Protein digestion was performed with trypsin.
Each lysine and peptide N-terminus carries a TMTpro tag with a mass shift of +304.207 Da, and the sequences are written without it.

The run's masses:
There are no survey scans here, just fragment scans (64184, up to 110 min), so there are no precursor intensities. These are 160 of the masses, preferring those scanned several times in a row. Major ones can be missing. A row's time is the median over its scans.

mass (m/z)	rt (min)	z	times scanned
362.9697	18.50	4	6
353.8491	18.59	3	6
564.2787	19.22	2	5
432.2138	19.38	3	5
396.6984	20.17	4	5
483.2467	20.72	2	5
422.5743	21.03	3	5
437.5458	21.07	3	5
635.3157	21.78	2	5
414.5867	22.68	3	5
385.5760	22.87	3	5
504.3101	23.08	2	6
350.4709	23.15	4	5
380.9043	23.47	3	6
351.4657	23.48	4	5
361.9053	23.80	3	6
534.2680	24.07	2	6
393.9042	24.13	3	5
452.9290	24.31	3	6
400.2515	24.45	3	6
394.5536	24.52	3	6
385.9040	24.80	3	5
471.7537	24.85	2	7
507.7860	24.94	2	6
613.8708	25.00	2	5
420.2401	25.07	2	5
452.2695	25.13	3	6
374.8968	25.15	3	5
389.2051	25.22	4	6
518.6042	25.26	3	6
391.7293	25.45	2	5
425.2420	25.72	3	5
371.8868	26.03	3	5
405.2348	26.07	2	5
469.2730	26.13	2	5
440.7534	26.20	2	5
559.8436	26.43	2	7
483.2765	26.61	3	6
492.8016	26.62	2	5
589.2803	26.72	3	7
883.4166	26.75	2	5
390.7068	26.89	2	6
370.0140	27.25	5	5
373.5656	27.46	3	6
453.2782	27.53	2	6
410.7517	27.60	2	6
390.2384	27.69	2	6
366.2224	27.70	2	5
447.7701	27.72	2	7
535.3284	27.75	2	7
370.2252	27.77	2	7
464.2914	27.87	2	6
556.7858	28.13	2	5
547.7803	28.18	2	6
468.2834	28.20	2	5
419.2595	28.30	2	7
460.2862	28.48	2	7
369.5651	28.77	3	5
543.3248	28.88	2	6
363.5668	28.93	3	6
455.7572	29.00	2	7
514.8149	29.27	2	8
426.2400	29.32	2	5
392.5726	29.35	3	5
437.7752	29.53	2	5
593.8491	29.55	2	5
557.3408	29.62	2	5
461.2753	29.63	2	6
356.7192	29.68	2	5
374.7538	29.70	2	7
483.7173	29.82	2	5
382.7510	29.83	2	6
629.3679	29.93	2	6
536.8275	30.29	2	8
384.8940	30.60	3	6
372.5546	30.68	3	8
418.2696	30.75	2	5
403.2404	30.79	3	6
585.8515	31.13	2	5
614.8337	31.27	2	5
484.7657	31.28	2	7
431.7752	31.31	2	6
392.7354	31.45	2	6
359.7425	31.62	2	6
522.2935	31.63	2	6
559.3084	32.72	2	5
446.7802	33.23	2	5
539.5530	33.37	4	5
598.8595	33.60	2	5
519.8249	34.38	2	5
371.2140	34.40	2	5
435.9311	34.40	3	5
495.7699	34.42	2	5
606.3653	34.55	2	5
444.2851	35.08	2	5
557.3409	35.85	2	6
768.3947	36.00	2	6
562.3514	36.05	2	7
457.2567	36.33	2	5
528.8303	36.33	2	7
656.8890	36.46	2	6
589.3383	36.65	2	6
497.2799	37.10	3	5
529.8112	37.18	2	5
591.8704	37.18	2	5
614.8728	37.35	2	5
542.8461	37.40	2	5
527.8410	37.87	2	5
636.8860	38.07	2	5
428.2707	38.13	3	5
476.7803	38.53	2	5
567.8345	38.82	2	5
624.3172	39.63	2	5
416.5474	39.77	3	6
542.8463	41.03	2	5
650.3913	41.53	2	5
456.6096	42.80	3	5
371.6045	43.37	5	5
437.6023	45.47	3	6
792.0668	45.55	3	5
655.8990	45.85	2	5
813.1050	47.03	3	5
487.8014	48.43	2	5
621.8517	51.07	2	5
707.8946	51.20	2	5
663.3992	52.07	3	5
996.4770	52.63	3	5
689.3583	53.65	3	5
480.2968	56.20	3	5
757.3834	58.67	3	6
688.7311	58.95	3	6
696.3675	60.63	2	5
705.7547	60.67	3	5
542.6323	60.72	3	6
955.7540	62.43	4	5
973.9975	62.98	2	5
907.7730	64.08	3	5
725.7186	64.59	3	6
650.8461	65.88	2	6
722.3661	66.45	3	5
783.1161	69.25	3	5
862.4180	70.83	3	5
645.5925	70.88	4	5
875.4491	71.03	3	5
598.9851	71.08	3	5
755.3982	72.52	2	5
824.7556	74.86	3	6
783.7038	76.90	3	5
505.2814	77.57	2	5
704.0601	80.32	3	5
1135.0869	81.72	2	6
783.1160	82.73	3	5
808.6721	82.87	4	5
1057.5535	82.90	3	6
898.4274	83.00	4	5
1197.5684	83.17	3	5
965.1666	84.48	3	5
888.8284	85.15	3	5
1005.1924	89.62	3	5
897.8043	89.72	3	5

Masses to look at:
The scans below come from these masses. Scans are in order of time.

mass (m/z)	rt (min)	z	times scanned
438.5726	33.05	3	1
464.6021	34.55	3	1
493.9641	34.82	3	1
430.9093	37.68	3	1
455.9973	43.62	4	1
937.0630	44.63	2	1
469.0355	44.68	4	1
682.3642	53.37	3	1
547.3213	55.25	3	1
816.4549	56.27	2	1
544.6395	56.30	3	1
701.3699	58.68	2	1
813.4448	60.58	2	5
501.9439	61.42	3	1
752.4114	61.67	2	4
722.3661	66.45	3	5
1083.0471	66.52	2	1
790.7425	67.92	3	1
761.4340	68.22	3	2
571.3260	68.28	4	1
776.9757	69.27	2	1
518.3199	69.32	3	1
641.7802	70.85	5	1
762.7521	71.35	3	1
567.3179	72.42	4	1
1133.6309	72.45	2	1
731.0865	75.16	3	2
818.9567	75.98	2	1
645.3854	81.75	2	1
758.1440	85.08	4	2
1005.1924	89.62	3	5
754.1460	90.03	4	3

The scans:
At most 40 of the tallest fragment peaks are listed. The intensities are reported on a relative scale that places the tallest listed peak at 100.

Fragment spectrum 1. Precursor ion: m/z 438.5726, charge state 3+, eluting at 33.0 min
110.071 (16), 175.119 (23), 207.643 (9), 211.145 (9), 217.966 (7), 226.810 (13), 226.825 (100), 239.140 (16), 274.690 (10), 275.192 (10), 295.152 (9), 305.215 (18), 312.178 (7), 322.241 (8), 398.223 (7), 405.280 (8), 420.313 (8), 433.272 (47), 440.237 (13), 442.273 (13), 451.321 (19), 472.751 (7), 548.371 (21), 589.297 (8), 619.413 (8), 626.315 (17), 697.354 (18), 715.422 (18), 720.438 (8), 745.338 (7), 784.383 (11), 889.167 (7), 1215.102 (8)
Peak identities:
175.12  y1
312.18  y2
440.24  y3
626.32  y4
697.35  y5
784.38  y6
433.27  b1
295.15  y2-NH3
405.28  a1
110.07  Imm-H
305.22  cleaved tag
Candidates, best first:
* QPSAWQHR [99%]

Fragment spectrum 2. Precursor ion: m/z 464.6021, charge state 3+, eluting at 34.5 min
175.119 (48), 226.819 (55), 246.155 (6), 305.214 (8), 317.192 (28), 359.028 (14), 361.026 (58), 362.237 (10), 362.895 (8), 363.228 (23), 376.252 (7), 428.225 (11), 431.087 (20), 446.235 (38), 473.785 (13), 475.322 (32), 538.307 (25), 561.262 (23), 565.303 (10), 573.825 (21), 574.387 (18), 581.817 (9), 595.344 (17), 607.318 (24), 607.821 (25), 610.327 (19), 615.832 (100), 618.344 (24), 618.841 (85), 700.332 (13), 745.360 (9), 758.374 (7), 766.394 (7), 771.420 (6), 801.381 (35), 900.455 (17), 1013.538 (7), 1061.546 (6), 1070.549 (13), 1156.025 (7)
Peak identities:
175.12  y1
246.16  y2
317.19  y3
446.24  y4
561.26  y5
362.24  b1
475.32  b2
574.39  b3
473.79  b6 2+
538.31  b7 2+
573.83  b8 2+
428.23  y4-H2O
700.33  y6-NH3
801.38  y7-NH3
900.46  y8-NH3
1013.54  y9-NH3
305.21  cleaved tag
Candidates, best first:
* GLVTRDEAAR [99%]

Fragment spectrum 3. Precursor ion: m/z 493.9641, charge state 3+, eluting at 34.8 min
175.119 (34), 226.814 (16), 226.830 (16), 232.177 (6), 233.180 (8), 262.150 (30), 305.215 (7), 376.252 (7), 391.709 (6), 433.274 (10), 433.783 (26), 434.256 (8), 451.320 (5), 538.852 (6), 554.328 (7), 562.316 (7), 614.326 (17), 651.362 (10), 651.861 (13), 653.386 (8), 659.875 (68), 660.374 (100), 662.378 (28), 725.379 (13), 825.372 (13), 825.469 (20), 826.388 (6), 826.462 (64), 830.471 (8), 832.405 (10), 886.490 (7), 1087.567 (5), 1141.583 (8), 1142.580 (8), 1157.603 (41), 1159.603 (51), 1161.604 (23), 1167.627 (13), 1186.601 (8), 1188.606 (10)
Peak identities:
175.12  y1
614.33  y5
434.26  b1
433.78  b2 2+
538.85  b4 2+
653.39  b6 2+
305.22  cleaved tag
Candidates, best first:
* EKPINDR [55%]
* anything else [45%]

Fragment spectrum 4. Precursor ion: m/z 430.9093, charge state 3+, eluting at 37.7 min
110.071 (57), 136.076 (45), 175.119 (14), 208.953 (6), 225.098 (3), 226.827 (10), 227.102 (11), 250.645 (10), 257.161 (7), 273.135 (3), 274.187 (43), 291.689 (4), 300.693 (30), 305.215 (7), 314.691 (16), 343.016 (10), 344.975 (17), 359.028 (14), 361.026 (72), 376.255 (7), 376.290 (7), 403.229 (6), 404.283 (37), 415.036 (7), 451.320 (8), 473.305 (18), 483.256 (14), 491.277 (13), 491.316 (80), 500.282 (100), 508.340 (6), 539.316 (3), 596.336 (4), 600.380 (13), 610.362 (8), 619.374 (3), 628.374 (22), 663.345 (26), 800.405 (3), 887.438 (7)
Peak identities:
175.12  y1
274.19  y2
403.23  y3
500.28  y4
250.65  y4 2+
663.35  y5
800.41  y6
887.44  y7
404.28  b1
491.32  b2
628.37  b3
314.69  b3 2+
257.16  y2-NH3
483.26  y4-NH3
473.31  b2-H2O
610.36  b3-H2O
376.29  a1
600.38  a3
225.10  internal-SH
227.10  internal-PE
110.07  Imm-H
136.08  Imm-Y
305.22  cleaved tag
Candidates, best first:
* VSHYPEVR [99%]

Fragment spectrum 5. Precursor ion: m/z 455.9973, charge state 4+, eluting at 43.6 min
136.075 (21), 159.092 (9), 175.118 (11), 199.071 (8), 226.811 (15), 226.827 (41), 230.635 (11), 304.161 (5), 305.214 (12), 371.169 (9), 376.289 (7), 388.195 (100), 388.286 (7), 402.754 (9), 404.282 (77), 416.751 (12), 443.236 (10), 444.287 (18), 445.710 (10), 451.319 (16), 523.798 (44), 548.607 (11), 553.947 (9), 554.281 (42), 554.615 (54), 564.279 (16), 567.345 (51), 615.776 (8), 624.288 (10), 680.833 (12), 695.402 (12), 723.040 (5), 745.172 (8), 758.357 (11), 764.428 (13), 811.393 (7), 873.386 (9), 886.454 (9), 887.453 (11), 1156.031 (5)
Peak identities:
175.12  y1
304.16  y2
230.64  y3 2+
388.20  y5 2+
445.71  y6 2+
624.29  y10 2+
680.83  y11 2+
416.75  b5 2+
523.80  b7 2+
443.24  y3-NH3
758.36  y5-NH3
873.39  y6-NH3
615.78  y10-NH3 2+
159.09  Imm-W
305.21  cleaved tag
Candidates, best first:
* RLGNSVDWERER [99%]

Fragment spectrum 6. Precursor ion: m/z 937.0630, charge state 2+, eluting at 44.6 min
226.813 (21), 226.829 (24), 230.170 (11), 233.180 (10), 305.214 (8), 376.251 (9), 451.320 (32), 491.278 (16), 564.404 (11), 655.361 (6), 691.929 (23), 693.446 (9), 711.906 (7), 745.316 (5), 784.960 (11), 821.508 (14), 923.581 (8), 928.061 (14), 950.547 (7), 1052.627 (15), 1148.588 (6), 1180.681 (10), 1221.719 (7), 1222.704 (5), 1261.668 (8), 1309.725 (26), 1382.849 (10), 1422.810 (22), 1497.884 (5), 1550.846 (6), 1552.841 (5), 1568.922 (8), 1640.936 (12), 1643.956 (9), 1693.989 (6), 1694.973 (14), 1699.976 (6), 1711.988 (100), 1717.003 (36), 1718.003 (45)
Peak identities:
451.32  y1
564.40  y2
693.45  y3
821.51  y4
950.55  y5
1382.85  y6
691.93  y6 2+
1497.88  y7
376.25  b1
491.28  b2
923.58  b3
1052.63  b4
1180.68  b5
1309.73  b6
655.36  b6 2+
1422.81  b7
711.91  b7 2+
928.06  precursor-H2O 2+
305.21  cleaved tag
Candidates, best first:
* ADKEQEIK [99%]

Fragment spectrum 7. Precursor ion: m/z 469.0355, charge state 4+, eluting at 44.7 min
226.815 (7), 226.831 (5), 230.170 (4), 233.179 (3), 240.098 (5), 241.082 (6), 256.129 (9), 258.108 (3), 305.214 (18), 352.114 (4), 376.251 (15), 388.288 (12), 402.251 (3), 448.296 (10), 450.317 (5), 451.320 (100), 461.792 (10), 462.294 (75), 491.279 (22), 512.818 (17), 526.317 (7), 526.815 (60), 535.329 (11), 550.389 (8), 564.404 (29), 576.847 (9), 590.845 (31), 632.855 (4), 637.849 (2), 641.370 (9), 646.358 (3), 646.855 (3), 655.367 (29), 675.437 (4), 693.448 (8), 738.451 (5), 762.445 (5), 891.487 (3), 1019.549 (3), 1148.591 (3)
The same neutral mass as scan 6, in a different charge state and at about the same time. The peaks in common include scan 6's b1, b2, b6 2+, y1, y2 and y3.
Peak identities:
451.32  y1
564.40  y2
693.45  y3
376.25  b1
491.28  b2
462.29  b3 2+
526.82  b4 2+
590.85  b5 2+
655.37  b6 2+
675.44  y3-H2O
402.25  y4-H2O 2+
646.36  b6-H2O 2+
646.86  b6-NH3 2+
240.10  internal-EQ-H2O
258.11  internal-EQ
305.21  cleaved tag
Candidates, best first:
* ADKEQEIK [99%]

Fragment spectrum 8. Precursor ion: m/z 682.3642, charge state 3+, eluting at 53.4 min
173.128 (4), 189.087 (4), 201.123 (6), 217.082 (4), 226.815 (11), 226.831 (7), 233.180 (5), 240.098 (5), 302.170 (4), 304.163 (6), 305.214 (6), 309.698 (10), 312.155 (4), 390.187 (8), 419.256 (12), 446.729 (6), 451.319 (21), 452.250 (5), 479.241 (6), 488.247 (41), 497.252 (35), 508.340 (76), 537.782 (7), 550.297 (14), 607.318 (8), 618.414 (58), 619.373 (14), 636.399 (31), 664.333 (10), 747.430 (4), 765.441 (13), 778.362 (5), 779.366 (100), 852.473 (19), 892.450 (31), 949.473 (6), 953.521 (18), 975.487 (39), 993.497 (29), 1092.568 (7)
Peak identities:
451.32  y1
508.34  y2
636.40  y3
765.44  y4
852.47  y5
953.52  y6
419.26  b1
550.30  b2
607.32  b3
664.33  b4
779.37  b5
892.45  b6
993.50  b7
1092.57  b8
619.37  y3-NH3
747.43  y4-H2O
975.49  b7-H2O
173.13  internal-TV-CO
189.09  internal-TS
201.12  internal-TV
217.08  internal-SE
302.17  internal-TVT
305.21  cleaved tag
Candidates, best first:
* NMGGDITVTSEQGK [99%]

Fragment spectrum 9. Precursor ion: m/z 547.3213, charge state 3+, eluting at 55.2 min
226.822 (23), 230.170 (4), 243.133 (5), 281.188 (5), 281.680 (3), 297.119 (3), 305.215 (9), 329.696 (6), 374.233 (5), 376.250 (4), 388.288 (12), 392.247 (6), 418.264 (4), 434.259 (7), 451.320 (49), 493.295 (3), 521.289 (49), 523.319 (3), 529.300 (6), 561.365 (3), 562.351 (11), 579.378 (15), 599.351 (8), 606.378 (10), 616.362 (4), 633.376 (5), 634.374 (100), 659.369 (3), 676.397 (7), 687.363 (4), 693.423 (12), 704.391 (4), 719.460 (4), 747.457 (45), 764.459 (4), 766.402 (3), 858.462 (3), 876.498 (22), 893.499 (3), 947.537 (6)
Peak identities:
451.32  y1
579.38  y2
693.42  y3
764.46  y4
893.50  y5
392.25  b1
521.29  b2
634.37  b3
747.46  b4
876.50  b5
947.54  b6
561.37  y2-H2O
562.35  y2-NH3
281.68  y2-NH3 2+
676.40  y3-NH3
616.36  b3-H2O
493.30  a2
606.38  a3
719.46  a4
243.13  internal-EL
305.22  cleaved tag
Candidates, best first:
* SELLEANQK [99%]

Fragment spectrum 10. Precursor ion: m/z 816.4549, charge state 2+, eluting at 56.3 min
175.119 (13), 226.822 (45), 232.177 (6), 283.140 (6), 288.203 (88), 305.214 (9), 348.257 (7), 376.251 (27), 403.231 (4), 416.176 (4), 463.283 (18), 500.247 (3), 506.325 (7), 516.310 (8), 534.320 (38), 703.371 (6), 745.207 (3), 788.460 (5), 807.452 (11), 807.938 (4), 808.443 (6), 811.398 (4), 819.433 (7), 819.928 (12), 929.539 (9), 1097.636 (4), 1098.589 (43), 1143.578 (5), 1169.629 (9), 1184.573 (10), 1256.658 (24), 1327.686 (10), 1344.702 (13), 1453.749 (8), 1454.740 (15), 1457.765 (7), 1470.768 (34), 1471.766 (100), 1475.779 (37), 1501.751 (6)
Peak identities:
175.12  y1
288.20  y2
403.23  y3
703.37  y6
1098.59  y10
1169.63  y11
1256.66  y12
376.25  b1
463.28  b2
534.32  b3
929.54  b7
1344.70  b11
500.25  y4-NH3
516.31  b3-H2O
1097.64  b9-H2O
1327.69  b11-NH3
348.26  a1
506.33  a3
807.45  precursor-H2O 2+
807.94  precursor-NH3 2+
283.14  internal-PGQ
416.18  internal-SVND
305.21  cleaved tag
808.44  precursor-NH3 2+ isotope
Candidates, best first:
* ASAPGQISVNDLR [99%]

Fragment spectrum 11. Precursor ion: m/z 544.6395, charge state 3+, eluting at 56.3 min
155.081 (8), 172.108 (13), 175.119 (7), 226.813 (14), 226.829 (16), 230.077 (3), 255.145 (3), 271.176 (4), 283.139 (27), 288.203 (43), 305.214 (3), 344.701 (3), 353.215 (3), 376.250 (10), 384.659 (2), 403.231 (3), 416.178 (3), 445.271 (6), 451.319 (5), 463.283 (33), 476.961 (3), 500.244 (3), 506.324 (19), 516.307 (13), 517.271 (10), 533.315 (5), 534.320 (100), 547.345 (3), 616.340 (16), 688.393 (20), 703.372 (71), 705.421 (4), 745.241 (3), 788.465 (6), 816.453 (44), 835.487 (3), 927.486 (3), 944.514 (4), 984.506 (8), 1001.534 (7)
The same neutral mass as scan 10, at another charge and at about the same time. Shared peaks include scan 10's b1, b2, b3, y1, y2, y3 and y6.
Peak identities:
175.12  y1
288.20  y2
403.23  y3
517.27  y4
616.34  y5
703.37  y6
944.51  y8
1001.53  y9
376.25  b1
463.28  b2
534.32  b3
688.39  b5
816.45  b6
271.18  y2-NH3
500.24  y4-NH3
927.49  y8-NH3
984.51  y9-NH3
445.27  b2-H2O
516.31  b3-H2O
506.32  a3
155.08  internal-PG
230.08  internal-ND
283.14  internal-PGQ
416.18  internal-SVND
305.21  cleaved tag
Candidates, best first:
* ASAPGQISVNDLR [99%]

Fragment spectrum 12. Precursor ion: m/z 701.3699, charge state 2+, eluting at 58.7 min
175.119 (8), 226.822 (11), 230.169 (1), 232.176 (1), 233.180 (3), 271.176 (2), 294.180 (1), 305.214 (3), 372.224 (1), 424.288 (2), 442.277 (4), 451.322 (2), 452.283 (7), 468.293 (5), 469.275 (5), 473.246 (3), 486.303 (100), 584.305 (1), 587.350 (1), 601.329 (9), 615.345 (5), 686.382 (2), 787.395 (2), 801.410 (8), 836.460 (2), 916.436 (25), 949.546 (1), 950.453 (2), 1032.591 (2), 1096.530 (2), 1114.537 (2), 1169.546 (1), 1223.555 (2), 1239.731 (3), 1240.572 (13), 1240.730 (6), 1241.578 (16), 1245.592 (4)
Peak identities:
175.12  y1
486.30  y4
601.33  y5
787.40  y7
950.45  y8
452.28  b1
615.35  b2
686.38  b3
801.41  b4
916.44  b5
1114.54  b7
271.18  y2-NH3
372.22  y3-NH3
468.29  y4-H2O
469.28  y4-NH3
584.31  y5-NH3
1096.53  b7-H2O
424.29  a1
587.35  a2
305.21  cleaved tag
Candidates, best first:
* FYADDPTIR [99%]

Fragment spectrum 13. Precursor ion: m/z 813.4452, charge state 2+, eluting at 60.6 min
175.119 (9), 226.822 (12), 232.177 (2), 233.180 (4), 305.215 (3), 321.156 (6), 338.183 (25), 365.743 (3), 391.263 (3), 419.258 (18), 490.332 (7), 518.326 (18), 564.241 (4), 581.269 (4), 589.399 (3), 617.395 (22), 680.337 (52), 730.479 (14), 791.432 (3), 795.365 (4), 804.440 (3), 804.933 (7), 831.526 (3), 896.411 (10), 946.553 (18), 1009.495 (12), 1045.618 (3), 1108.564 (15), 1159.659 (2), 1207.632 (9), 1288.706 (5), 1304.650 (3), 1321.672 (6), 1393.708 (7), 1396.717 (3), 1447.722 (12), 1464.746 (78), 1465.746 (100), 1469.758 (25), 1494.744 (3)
Peak identities:
175.12  y1
338.18  y2
581.27  y4
680.34  y5
795.37  y6
896.41  y7
1009.50  y8
1108.56  y9
1207.63  y10
419.26  b1
518.33  b2
617.40  b3
730.48  b4
831.53  b5
946.55  b6
1045.62  b7
1159.66  b8
1288.71  b9
321.16  y2-NH3
564.24  y4-NH3
391.26  a1
490.33  a2
589.40  a3
804.44  precursor-H2O 2+
804.93  precursor-NH3 2+
305.22  cleaved tag
Candidates, best first:
* NVVITDVNEYR [99%]

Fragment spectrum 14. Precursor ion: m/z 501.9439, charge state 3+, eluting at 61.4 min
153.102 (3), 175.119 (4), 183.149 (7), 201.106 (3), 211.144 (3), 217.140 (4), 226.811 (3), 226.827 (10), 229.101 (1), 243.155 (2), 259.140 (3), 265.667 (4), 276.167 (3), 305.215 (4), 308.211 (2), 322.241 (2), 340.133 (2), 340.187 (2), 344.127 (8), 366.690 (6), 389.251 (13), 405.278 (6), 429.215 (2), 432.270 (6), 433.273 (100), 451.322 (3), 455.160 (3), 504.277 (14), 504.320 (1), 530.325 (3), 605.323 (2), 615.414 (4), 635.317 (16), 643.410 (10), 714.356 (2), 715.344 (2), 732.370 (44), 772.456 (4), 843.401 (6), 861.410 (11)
Peak identities:
175.12  y1
276.17  y2
389.25  y3
504.28  y4
635.32  y5
732.37  y6
366.69  y6 2+
861.41  y7
433.27  b1
530.33  b2
643.41  b3
772.46  b4
259.14  y2-NH3
714.36  y6-H2O
715.34  y6-NH3
843.40  y7-H2O
405.28  a1
615.41  a3
183.15  internal-PL-CO
201.11  internal-PM-CO
211.14  internal-PL
229.10  internal-PM
340.19  internal-PLE
344.13  internal-PMD
305.22  cleaved tag
Candidates, best first:
* QPLEPMDITR [99%]

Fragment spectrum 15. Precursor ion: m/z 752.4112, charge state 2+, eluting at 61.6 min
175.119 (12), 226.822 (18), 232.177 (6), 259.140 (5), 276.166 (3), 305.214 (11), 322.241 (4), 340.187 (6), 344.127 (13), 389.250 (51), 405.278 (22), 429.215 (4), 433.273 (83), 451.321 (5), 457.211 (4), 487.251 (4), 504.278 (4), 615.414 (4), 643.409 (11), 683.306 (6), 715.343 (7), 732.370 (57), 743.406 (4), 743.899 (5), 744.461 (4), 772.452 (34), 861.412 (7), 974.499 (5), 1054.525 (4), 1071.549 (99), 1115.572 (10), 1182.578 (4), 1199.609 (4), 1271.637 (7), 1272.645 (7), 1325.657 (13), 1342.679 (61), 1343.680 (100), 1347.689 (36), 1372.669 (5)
The same neutral mass as scan 14, at another charge and at about the same time. The peaks in common include that scan's b3, b4, y1, y2, y3, y4, y6 and y7.
Peak identities:
175.12  y1
276.17  y2
389.25  y3
504.28  y4
732.37  y6
861.41  y7
974.50  y8
1071.55  y9
433.27  b1
643.41  b3
772.45  b4
1115.57  b7
259.14  y2-NH3
487.25  y4-NH3
715.34  y6-NH3
1054.53  y9-NH3
405.28  a1
615.41  a3
744.46  a4
743.41  precursor-H2O 2+
743.90  precursor-NH3 2+
340.19  internal-PLE
344.13  internal-PMD
457.21  internal-PMDI
683.31  internal-PLEPMD
305.21  cleaved tag
Candidates, best first:
* QPLEPMDITR [99%]

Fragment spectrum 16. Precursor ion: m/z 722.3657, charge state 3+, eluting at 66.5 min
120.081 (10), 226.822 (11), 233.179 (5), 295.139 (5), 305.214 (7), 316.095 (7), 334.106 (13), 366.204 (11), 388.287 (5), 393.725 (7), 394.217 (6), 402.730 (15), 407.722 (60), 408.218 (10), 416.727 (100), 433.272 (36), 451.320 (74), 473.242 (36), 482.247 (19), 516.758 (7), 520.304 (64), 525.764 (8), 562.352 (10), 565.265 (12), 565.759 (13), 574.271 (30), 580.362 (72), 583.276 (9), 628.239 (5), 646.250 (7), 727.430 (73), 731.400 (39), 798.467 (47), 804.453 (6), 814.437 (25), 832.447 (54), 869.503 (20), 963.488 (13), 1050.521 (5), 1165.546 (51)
Peak identities:
451.32  y1
580.36  y2
727.43  y3
798.47  y4
869.50  y5
433.27  b1
520.30  b2
731.40  b4
832.45  b5
963.49  b6
1050.52  b7
1165.55  b8
562.35  y2-H2O
814.44  b5-H2O
804.45  a5
316.10  internal-MSD-H2O
334.11  internal-MSD
646.25  internal-PNTMSD
120.08  Imm-F
305.21  cleaved tag
Candidates, best first:
* QSPNTMSDMAAFEK [99%]

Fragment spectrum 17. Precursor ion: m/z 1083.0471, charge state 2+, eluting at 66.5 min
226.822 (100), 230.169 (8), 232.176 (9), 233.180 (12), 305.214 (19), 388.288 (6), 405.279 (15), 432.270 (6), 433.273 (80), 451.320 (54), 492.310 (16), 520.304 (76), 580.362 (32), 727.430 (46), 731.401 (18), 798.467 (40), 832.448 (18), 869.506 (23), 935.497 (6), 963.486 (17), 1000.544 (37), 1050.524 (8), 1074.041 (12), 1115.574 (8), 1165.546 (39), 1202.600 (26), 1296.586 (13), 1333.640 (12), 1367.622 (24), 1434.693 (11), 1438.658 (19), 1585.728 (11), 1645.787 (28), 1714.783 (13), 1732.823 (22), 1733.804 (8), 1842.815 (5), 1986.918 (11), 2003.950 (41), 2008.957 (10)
The same neutral mass as scan 16, in a different charge state and at about the same time. The peaks in common include scan 16's b6, b7, b8, y1, y2, y3, y4 and y5.
Peak identities:
451.32  y1
580.36  y2
727.43  y3
798.47  y4
869.51  y5
1000.54  y6
1115.57  y7
1202.60  y8
1333.64  y9
1434.69  y10
1645.79  y12
1732.82  y13
433.27  b1
520.30  b2
731.40  b4
832.45  b5
963.49  b6
1050.52  b7
1165.55  b8
1296.59  b9
1367.62  b10
1438.66  b11
1585.73  b12
1714.78  b13
405.28  a1
492.31  a2
935.50  a6
1074.04  precursor-H2O 2+
305.21  cleaved tag
Candidates, best first:
* QSPNTMSDMAAFEK [99%]

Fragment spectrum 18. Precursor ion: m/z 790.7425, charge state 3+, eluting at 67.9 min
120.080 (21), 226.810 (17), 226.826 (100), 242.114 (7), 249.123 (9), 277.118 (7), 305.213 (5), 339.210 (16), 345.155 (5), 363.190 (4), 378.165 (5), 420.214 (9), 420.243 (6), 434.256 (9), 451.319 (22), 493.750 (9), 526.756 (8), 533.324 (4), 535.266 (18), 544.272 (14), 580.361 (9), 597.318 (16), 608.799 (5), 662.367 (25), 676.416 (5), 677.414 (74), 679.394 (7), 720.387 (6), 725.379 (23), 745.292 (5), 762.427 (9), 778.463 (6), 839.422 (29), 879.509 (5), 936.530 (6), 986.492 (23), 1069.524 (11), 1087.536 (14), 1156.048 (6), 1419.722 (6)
Peak identities:
451.32  y1
580.36  y2
677.41  y3
339.21  y3 2+
778.46  y4
879.51  y5
936.53  y6
434.26  b1
597.32  b2
725.38  b3
839.42  b4
986.49  b5
1087.54  b6
1069.52  b6-H2O
249.12  internal-FT
277.12  internal-FE
378.17  internal-TFE
120.08  Imm-F
305.21  cleaved tag
Candidates, best first:
* EYQNFTFEAGTTPEK [99%]

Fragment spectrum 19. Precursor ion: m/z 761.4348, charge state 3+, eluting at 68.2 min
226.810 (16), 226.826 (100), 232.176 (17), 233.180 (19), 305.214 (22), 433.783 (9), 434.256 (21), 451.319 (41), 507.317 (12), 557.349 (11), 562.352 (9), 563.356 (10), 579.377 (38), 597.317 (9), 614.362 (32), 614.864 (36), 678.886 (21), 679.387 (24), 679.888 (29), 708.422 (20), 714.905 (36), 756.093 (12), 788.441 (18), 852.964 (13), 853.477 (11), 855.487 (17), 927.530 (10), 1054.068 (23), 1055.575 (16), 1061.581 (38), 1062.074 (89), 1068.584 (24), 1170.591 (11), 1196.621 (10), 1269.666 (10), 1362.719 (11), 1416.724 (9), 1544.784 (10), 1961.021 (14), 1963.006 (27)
Peak identities:
451.32  y1
579.38  y2
708.42  y3
855.49  y4
1055.58  y6
1170.59  y7
1269.67  y8
1416.72  y9
434.26  b1
433.78  b2 2+
507.32  b3 2+
614.36  b5 2+
678.89  b6 2+
562.35  y2-NH3
305.21  cleaved tag
614.86  b5 2+ isotope
679.39  b6 2+ isotope
679.89  b6 2+ 2nd isotope
Candidates, best first:
* EKFVDEAFEQK [99%]

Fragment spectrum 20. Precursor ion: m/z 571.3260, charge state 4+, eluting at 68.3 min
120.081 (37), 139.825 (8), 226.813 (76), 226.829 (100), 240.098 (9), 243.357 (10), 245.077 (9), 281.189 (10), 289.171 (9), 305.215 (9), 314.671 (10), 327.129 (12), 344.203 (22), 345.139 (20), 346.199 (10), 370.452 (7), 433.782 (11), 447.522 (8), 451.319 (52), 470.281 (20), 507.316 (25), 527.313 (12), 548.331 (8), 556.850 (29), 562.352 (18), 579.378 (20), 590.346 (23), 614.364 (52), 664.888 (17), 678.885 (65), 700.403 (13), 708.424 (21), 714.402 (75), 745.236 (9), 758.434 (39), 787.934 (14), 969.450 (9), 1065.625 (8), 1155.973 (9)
The same neutral mass as scan 19, in a different charge state and at about the same time. The peaks in common include scan 19's b2 2+, b3 2+, b5 2+, b6 2+, y1, y2 and y3.
Peak identities:
451.32  y1
579.38  y2
708.42  y3
433.78  b2 2+
507.32  b3 2+
556.85  b4 2+
614.36  b5 2+
678.89  b6 2+
714.40  b7 2+
787.93  b8 2+
562.35  y2-NH3
346.20  y3-NH3 2+
548.33  b4-NH3 2+
245.08  internal-DE
120.08  Imm-F
305.22  cleaved tag
Candidates, best first:
* EKFVDEAFEQK [99%]

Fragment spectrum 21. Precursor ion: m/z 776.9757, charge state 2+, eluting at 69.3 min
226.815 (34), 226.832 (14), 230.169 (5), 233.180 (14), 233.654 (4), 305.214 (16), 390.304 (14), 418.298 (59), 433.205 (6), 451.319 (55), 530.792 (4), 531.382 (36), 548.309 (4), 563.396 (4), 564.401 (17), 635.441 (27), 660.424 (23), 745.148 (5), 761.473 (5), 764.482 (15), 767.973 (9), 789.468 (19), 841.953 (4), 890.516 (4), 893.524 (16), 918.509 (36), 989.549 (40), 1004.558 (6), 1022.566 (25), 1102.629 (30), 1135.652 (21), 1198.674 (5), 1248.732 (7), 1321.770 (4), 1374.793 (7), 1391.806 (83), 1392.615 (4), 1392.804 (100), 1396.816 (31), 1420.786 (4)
Peak identities:
451.32  y1
564.40  y2
635.44  y3
764.48  y4
893.52  y5
1022.57  y6
1135.65  y7
418.30  b1
531.38  b2
660.42  b3
789.47  b4
918.51  b5
989.55  b6
1102.63  b7
1004.56  y6-H2O
390.30  a1
761.47  a4
890.52  a5
767.97  precursor-H2O 2+
305.21  cleaved tag
Candidates, best first:
* LIEEEALK [99%]

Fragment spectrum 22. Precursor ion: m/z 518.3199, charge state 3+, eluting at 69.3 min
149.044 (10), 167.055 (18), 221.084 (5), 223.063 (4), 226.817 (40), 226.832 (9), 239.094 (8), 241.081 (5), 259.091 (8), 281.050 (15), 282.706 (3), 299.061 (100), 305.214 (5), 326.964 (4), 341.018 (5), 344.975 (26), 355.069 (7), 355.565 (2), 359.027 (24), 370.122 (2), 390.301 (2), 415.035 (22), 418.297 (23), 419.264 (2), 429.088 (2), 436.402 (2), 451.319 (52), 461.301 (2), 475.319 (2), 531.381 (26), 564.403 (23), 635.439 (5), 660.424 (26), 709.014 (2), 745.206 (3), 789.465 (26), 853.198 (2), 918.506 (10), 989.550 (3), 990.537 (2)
Same neutral mass as scan 21, in a different charge state and at about the same time. Recurring here: scan 21's b2, b3, b4, b5, b6, y1, y2 and y3.
Peak identities:
451.32  y1
564.40  y2
282.71  y2 2+
635.44  y3
418.30  b1
531.38  b2
660.42  b3
789.47  b4
918.51  b5
989.55  b6
390.30  a1
305.21  cleaved tag
Candidates, best first:
* LIEEEALK [99%]

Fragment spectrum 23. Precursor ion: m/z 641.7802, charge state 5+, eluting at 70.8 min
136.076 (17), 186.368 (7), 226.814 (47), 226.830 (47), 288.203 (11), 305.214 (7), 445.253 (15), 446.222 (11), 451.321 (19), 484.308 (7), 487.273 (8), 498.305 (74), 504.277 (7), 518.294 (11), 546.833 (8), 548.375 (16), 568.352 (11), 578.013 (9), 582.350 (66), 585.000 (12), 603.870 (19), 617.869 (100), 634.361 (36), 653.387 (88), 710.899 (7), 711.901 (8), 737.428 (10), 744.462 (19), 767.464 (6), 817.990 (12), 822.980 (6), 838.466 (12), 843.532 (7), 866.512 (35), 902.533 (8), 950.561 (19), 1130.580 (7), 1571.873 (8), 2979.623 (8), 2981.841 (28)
Peak identities:
288.20  y2
518.29  y4
744.46  y6
843.53  y7
767.46  y10 2+
817.99  y11 2+
866.51  y12 2+
578.01  y12 3+
950.56  y14 2+
498.31  b3 2+
546.83  b4 2+
582.35  b5 2+
617.87  b6 2+
653.39  b7 2+
737.43  b9 2+
305.21  cleaved tag
Candidates, best first:
* KEEPAAAPAPTKEEVLLTEIR [99%]

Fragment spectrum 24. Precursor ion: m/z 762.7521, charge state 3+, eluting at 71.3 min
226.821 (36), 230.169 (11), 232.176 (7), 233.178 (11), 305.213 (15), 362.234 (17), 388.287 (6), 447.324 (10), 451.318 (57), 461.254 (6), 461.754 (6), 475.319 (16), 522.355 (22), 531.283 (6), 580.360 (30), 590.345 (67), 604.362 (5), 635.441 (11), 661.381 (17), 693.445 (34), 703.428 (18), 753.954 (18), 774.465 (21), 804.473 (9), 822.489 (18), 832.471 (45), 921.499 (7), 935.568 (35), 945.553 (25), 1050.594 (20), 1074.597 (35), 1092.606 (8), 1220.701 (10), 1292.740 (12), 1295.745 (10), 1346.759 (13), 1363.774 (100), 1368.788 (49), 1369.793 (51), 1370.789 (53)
Peak identities:
451.32  y1
522.36  y2
635.44  y3
362.23  b1
604.36  b3
661.38  b4
774.47  b5
921.50  b6
305.21  cleaved tag
Candidates, best first:
* GELGIM(ox)GTELNSELAK [98%]
Probable second peptide in the scan: GIDLELEK, charge 2, m/z 762.96; its peaks: b2 475.32, y2 580.36, b3 590.35, y3 693.45, b4 703.43, y4 822.49, b5 832.47, y5 935.57, b6 945.55, y6 1050.59, b7 1074.60

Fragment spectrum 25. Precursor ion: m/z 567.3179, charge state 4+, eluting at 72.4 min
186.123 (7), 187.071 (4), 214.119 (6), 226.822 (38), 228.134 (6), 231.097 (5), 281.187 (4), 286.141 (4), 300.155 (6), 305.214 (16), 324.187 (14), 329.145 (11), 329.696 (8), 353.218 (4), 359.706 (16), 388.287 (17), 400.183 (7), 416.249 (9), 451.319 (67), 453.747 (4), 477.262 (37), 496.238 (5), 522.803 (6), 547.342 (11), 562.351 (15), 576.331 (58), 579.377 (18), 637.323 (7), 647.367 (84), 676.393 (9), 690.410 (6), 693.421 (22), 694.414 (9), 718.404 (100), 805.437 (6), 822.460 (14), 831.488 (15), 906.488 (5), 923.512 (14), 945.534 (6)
Peak identities:
451.32  y1
579.38  y2
693.42  y3
822.46  y4
923.51  y5
477.26  b2
576.33  b3
647.37  b4
718.40  b5
831.49  b6
945.53  b7
562.35  y2-NH3
676.39  y3-NH3
805.44  y4-NH3
906.49  y5-NH3
453.75  y5-NH3 2+
690.41  a5
186.12  internal-NV-CO
187.07  internal-DA
214.12  internal-NV
228.13  internal-LN
231.10  internal-TE
286.14  internal-DVA
300.16  internal-DAL
329.15  internal-NVD
400.18  internal-NVDA
305.21  cleaved tag
Candidates, best first:
* GDVAALNVDALTENQK [99%]

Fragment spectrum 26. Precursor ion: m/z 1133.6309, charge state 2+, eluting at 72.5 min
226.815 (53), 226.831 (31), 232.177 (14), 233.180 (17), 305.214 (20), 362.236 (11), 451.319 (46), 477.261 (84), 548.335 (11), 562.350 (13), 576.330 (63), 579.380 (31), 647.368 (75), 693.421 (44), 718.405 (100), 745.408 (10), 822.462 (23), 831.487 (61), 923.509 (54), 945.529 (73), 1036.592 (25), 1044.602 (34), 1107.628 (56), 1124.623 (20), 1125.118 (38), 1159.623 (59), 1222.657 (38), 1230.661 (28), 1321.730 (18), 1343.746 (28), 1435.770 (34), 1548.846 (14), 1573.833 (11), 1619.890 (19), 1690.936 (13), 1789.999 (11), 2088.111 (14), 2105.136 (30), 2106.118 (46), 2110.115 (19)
The same neutral mass as scan 25, at another charge and at about the same time. Shared peaks include scan 25's b5, b6, b7, y1, y2, y3, y4 and y5.
Peak identities:
451.32  y1
579.38  y2
693.42  y3
822.46  y4
923.51  y5
1036.59  y6
1107.63  y7
1222.66  y8
1321.73  y9
1435.77  y10
1548.85  y11
1619.89  y12
1690.94  y13
1790.00  y14
362.24  b1
477.26  b2
576.33  b3
647.37  b4
718.41  b5
831.49  b6
945.53  b7
1044.60  b8
1159.62  b9
1230.66  b10
1343.75  b11
1573.83  b13
562.35  y2-NH3
548.34  a3
1124.62  precursor-H2O 2+
1125.12  precursor-NH3 2+
305.21  cleaved tag
Candidates, best first:
* GDVAALNVDALTENQK [99%]

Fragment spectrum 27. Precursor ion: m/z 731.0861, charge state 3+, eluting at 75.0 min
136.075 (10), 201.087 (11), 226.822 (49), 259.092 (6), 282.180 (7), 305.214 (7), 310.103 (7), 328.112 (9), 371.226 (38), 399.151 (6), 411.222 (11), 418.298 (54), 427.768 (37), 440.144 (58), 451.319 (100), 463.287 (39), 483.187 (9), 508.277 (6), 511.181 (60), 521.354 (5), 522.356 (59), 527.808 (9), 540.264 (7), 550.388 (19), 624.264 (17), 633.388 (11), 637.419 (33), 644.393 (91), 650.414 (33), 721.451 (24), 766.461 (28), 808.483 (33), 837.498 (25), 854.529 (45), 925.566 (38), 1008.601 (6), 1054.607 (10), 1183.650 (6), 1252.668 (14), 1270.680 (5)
Peak identities:
451.32  y1
522.36  y2
650.41  y3
721.45  y4
808.48  y5
1008.60  y7
418.30  b1
644.39  b3
854.53  b5
925.57  b6
1054.61  b7
1183.65  b8
1270.68  b9
633.39  y3-NH3
1252.67  b9-H2O
201.09  internal-AE
259.09  internal-EE
282.18  internal-PLA
411.22  internal-EPLA
508.28  internal-PEPLA
540.26  internal-PLAEE
305.21  cleaved tag
Candidates, best first:
* LPEPLAEESLSAQAK [99%]

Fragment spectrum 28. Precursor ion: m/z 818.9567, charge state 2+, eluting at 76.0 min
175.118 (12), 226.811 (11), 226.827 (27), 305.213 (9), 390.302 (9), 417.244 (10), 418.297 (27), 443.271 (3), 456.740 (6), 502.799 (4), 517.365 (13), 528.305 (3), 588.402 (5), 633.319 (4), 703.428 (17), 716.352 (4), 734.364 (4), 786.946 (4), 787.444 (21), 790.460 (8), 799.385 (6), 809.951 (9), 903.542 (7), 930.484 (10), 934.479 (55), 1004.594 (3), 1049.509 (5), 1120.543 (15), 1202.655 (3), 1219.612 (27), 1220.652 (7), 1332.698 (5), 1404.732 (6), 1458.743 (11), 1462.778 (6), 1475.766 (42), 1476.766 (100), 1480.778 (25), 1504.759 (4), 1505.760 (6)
Peak identities:
175.12  y1
417.24  y3
633.32  y5
734.36  y6
934.48  y8
1049.51  y9
1120.54  y10
1219.61  y11
418.30  b1
517.37  b2
588.40  b3
703.43  b4
790.46  b5
903.54  b6
1004.59  b7
1462.78  b11
716.35  y6-H2O
1202.66  b9-H2O
390.30  a1
809.95  precursor-H2O 2+
305.21  cleaved tag
Candidates, best first:
* LVADSITSQ(deam)LER [98%]

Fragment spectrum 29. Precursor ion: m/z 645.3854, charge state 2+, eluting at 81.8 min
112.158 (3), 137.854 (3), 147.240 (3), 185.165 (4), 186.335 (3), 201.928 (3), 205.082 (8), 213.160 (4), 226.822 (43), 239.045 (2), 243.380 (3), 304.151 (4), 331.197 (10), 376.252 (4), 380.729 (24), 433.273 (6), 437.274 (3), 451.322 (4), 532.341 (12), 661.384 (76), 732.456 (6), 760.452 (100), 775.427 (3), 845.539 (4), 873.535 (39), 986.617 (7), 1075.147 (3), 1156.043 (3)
Peak identities:
205.08  y2
304.15  y3
376.25  b1
433.27  b2
532.34  b3
661.38  b4
760.45  b5
873.54  b6
986.62  b7
732.46  a5
845.54  a6
185.17  internal-VI-CO
213.16  internal-VI
Candidates, best first:
* AGVEVILVGE [99%]

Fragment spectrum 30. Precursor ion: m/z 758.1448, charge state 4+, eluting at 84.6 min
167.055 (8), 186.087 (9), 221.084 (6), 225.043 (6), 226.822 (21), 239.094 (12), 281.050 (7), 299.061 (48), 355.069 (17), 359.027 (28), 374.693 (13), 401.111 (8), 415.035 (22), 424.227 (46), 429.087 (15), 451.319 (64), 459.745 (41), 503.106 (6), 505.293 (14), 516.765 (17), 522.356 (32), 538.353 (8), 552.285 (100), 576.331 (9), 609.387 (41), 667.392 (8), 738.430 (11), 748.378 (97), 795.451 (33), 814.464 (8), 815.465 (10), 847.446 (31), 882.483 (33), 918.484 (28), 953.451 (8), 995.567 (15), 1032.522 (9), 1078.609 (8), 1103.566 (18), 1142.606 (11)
Peak identities:
451.32  y1
522.36  y2
609.39  y3
738.43  y4
795.45  y5
882.48  y6
995.57  y7
1142.61  y8
505.29  b2
576.33  b3
748.38  b5
847.45  b6
918.48  b7
1032.52  b8
1103.57  b9
1078.61  y8-CH4SO
186.09  internal-AN
Candidates, best first:
* AEAGDVANAILDGTDAVM(ox)LSGESAK [99%]

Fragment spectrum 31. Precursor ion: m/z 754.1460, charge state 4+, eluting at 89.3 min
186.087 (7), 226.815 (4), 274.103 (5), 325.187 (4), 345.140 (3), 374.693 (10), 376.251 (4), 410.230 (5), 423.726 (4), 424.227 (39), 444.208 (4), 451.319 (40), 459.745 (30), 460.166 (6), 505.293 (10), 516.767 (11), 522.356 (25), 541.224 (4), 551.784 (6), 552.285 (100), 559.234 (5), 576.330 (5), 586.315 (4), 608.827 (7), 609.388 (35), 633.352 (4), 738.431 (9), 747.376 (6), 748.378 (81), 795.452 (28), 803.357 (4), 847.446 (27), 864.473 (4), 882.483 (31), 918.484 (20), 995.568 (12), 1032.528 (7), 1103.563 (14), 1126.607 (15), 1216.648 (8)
Against scan 30, this peptide measures about 16.00 Da lighter. Shared peaks include scan 30's b9, y1, y2, y3, y4, y5, y6 and y7. Moved by the same mass: that scan's y8 to 1126.61.
Peak identities:
451.32  y1
522.36  y2
609.39  y3
738.43  y4
795.45  y5
882.48  y6
995.57  y7
1126.61  y8
376.25  b1
505.29  b2
576.33  b3
633.35  b4
748.38  b5
847.45  b6
918.48  b7
1032.53  b8
1103.56  b9
1216.65  b10
864.47  y6-H2O
186.09  internal-AN
274.10  internal-DGT
345.14  internal-GTDA
Candidates, best first:
* AEAGDVANAILDGTDAVMLSGESAK [99%]

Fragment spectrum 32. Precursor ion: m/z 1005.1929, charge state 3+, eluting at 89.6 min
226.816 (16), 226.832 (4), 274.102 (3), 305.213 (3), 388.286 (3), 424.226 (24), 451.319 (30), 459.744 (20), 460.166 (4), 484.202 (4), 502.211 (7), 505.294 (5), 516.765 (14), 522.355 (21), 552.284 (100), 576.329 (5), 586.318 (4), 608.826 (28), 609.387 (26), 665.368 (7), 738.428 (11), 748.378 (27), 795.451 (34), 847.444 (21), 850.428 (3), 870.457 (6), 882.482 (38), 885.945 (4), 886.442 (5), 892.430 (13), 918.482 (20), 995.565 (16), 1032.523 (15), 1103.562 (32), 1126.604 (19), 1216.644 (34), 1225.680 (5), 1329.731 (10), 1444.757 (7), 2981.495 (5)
The same neutral mass as scan 31, in a different charge state and at about the same time. The peaks in common include scan 31's y1, y2, y3, y4, y5, y6, y7 and y8.
Peak identities:
451.32  y1
522.36  y2
609.39  y3
738.43  y4
795.45  y5
882.48  y6
995.57  y7
1126.60  y8
1225.68  y9
505.29  b2
576.33  b3
748.38  b5
847.44  b6
918.48  b7
1032.52  b8
1103.56  b9
1216.64  b10
1329.73  b11
1444.76  b12
274.10  internal-DGT
305.21  cleaved tag
Candidates, best first:
* AEAGDVANAILDGTDAVMLSGESAK [99%]

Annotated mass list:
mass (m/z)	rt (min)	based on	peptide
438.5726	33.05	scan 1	QPSAWQHR
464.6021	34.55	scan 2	GLVTRDEAAR
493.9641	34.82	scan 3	EKPINDR (uncertain)
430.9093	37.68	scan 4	VSHYPEVR
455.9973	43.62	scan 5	RLGNSVDWERER
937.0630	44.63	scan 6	ADKEQEIK
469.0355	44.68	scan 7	ADKEQEIK
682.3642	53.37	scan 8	NMGGDITVTSEQGK
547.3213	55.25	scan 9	SELLEANQK
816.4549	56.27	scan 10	ASAPGQISVNDLR
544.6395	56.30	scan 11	ASAPGQISVNDLR
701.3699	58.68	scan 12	FYADDPTIR
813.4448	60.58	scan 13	NVVITDVNEYR
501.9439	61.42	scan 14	QPLEPMDITR
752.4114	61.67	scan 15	QPLEPMDITR
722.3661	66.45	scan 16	QSPNTMSDMAAFEK
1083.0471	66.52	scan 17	QSPNTMSDMAAFEK
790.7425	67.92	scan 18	EYQNFTFEAGTTPEK
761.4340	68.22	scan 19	EKFVDEAFEQK
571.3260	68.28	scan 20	EKFVDEAFEQK
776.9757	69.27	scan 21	LIEEEALK
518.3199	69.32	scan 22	LIEEEALK
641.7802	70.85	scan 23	KEEPAAAPAPTKEEVLLTEIR
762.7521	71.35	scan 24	GELGIM(ox)GTELNSELAK
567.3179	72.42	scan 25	GDVAALNVDALTENQK
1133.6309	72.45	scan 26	GDVAALNVDALTENQK
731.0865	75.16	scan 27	LPEPLAEESLSAQAK
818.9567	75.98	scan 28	LVADSITSQ(deam)LER
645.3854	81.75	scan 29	AGVEVILVGE
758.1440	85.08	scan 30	AEAGDVANAILDGTDAVM(ox)LSGESAK
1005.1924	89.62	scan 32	AEAGDVANAILDGTDAVMLSGESAK
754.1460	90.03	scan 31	AEAGDVANAILDGTDAVMLSGESAK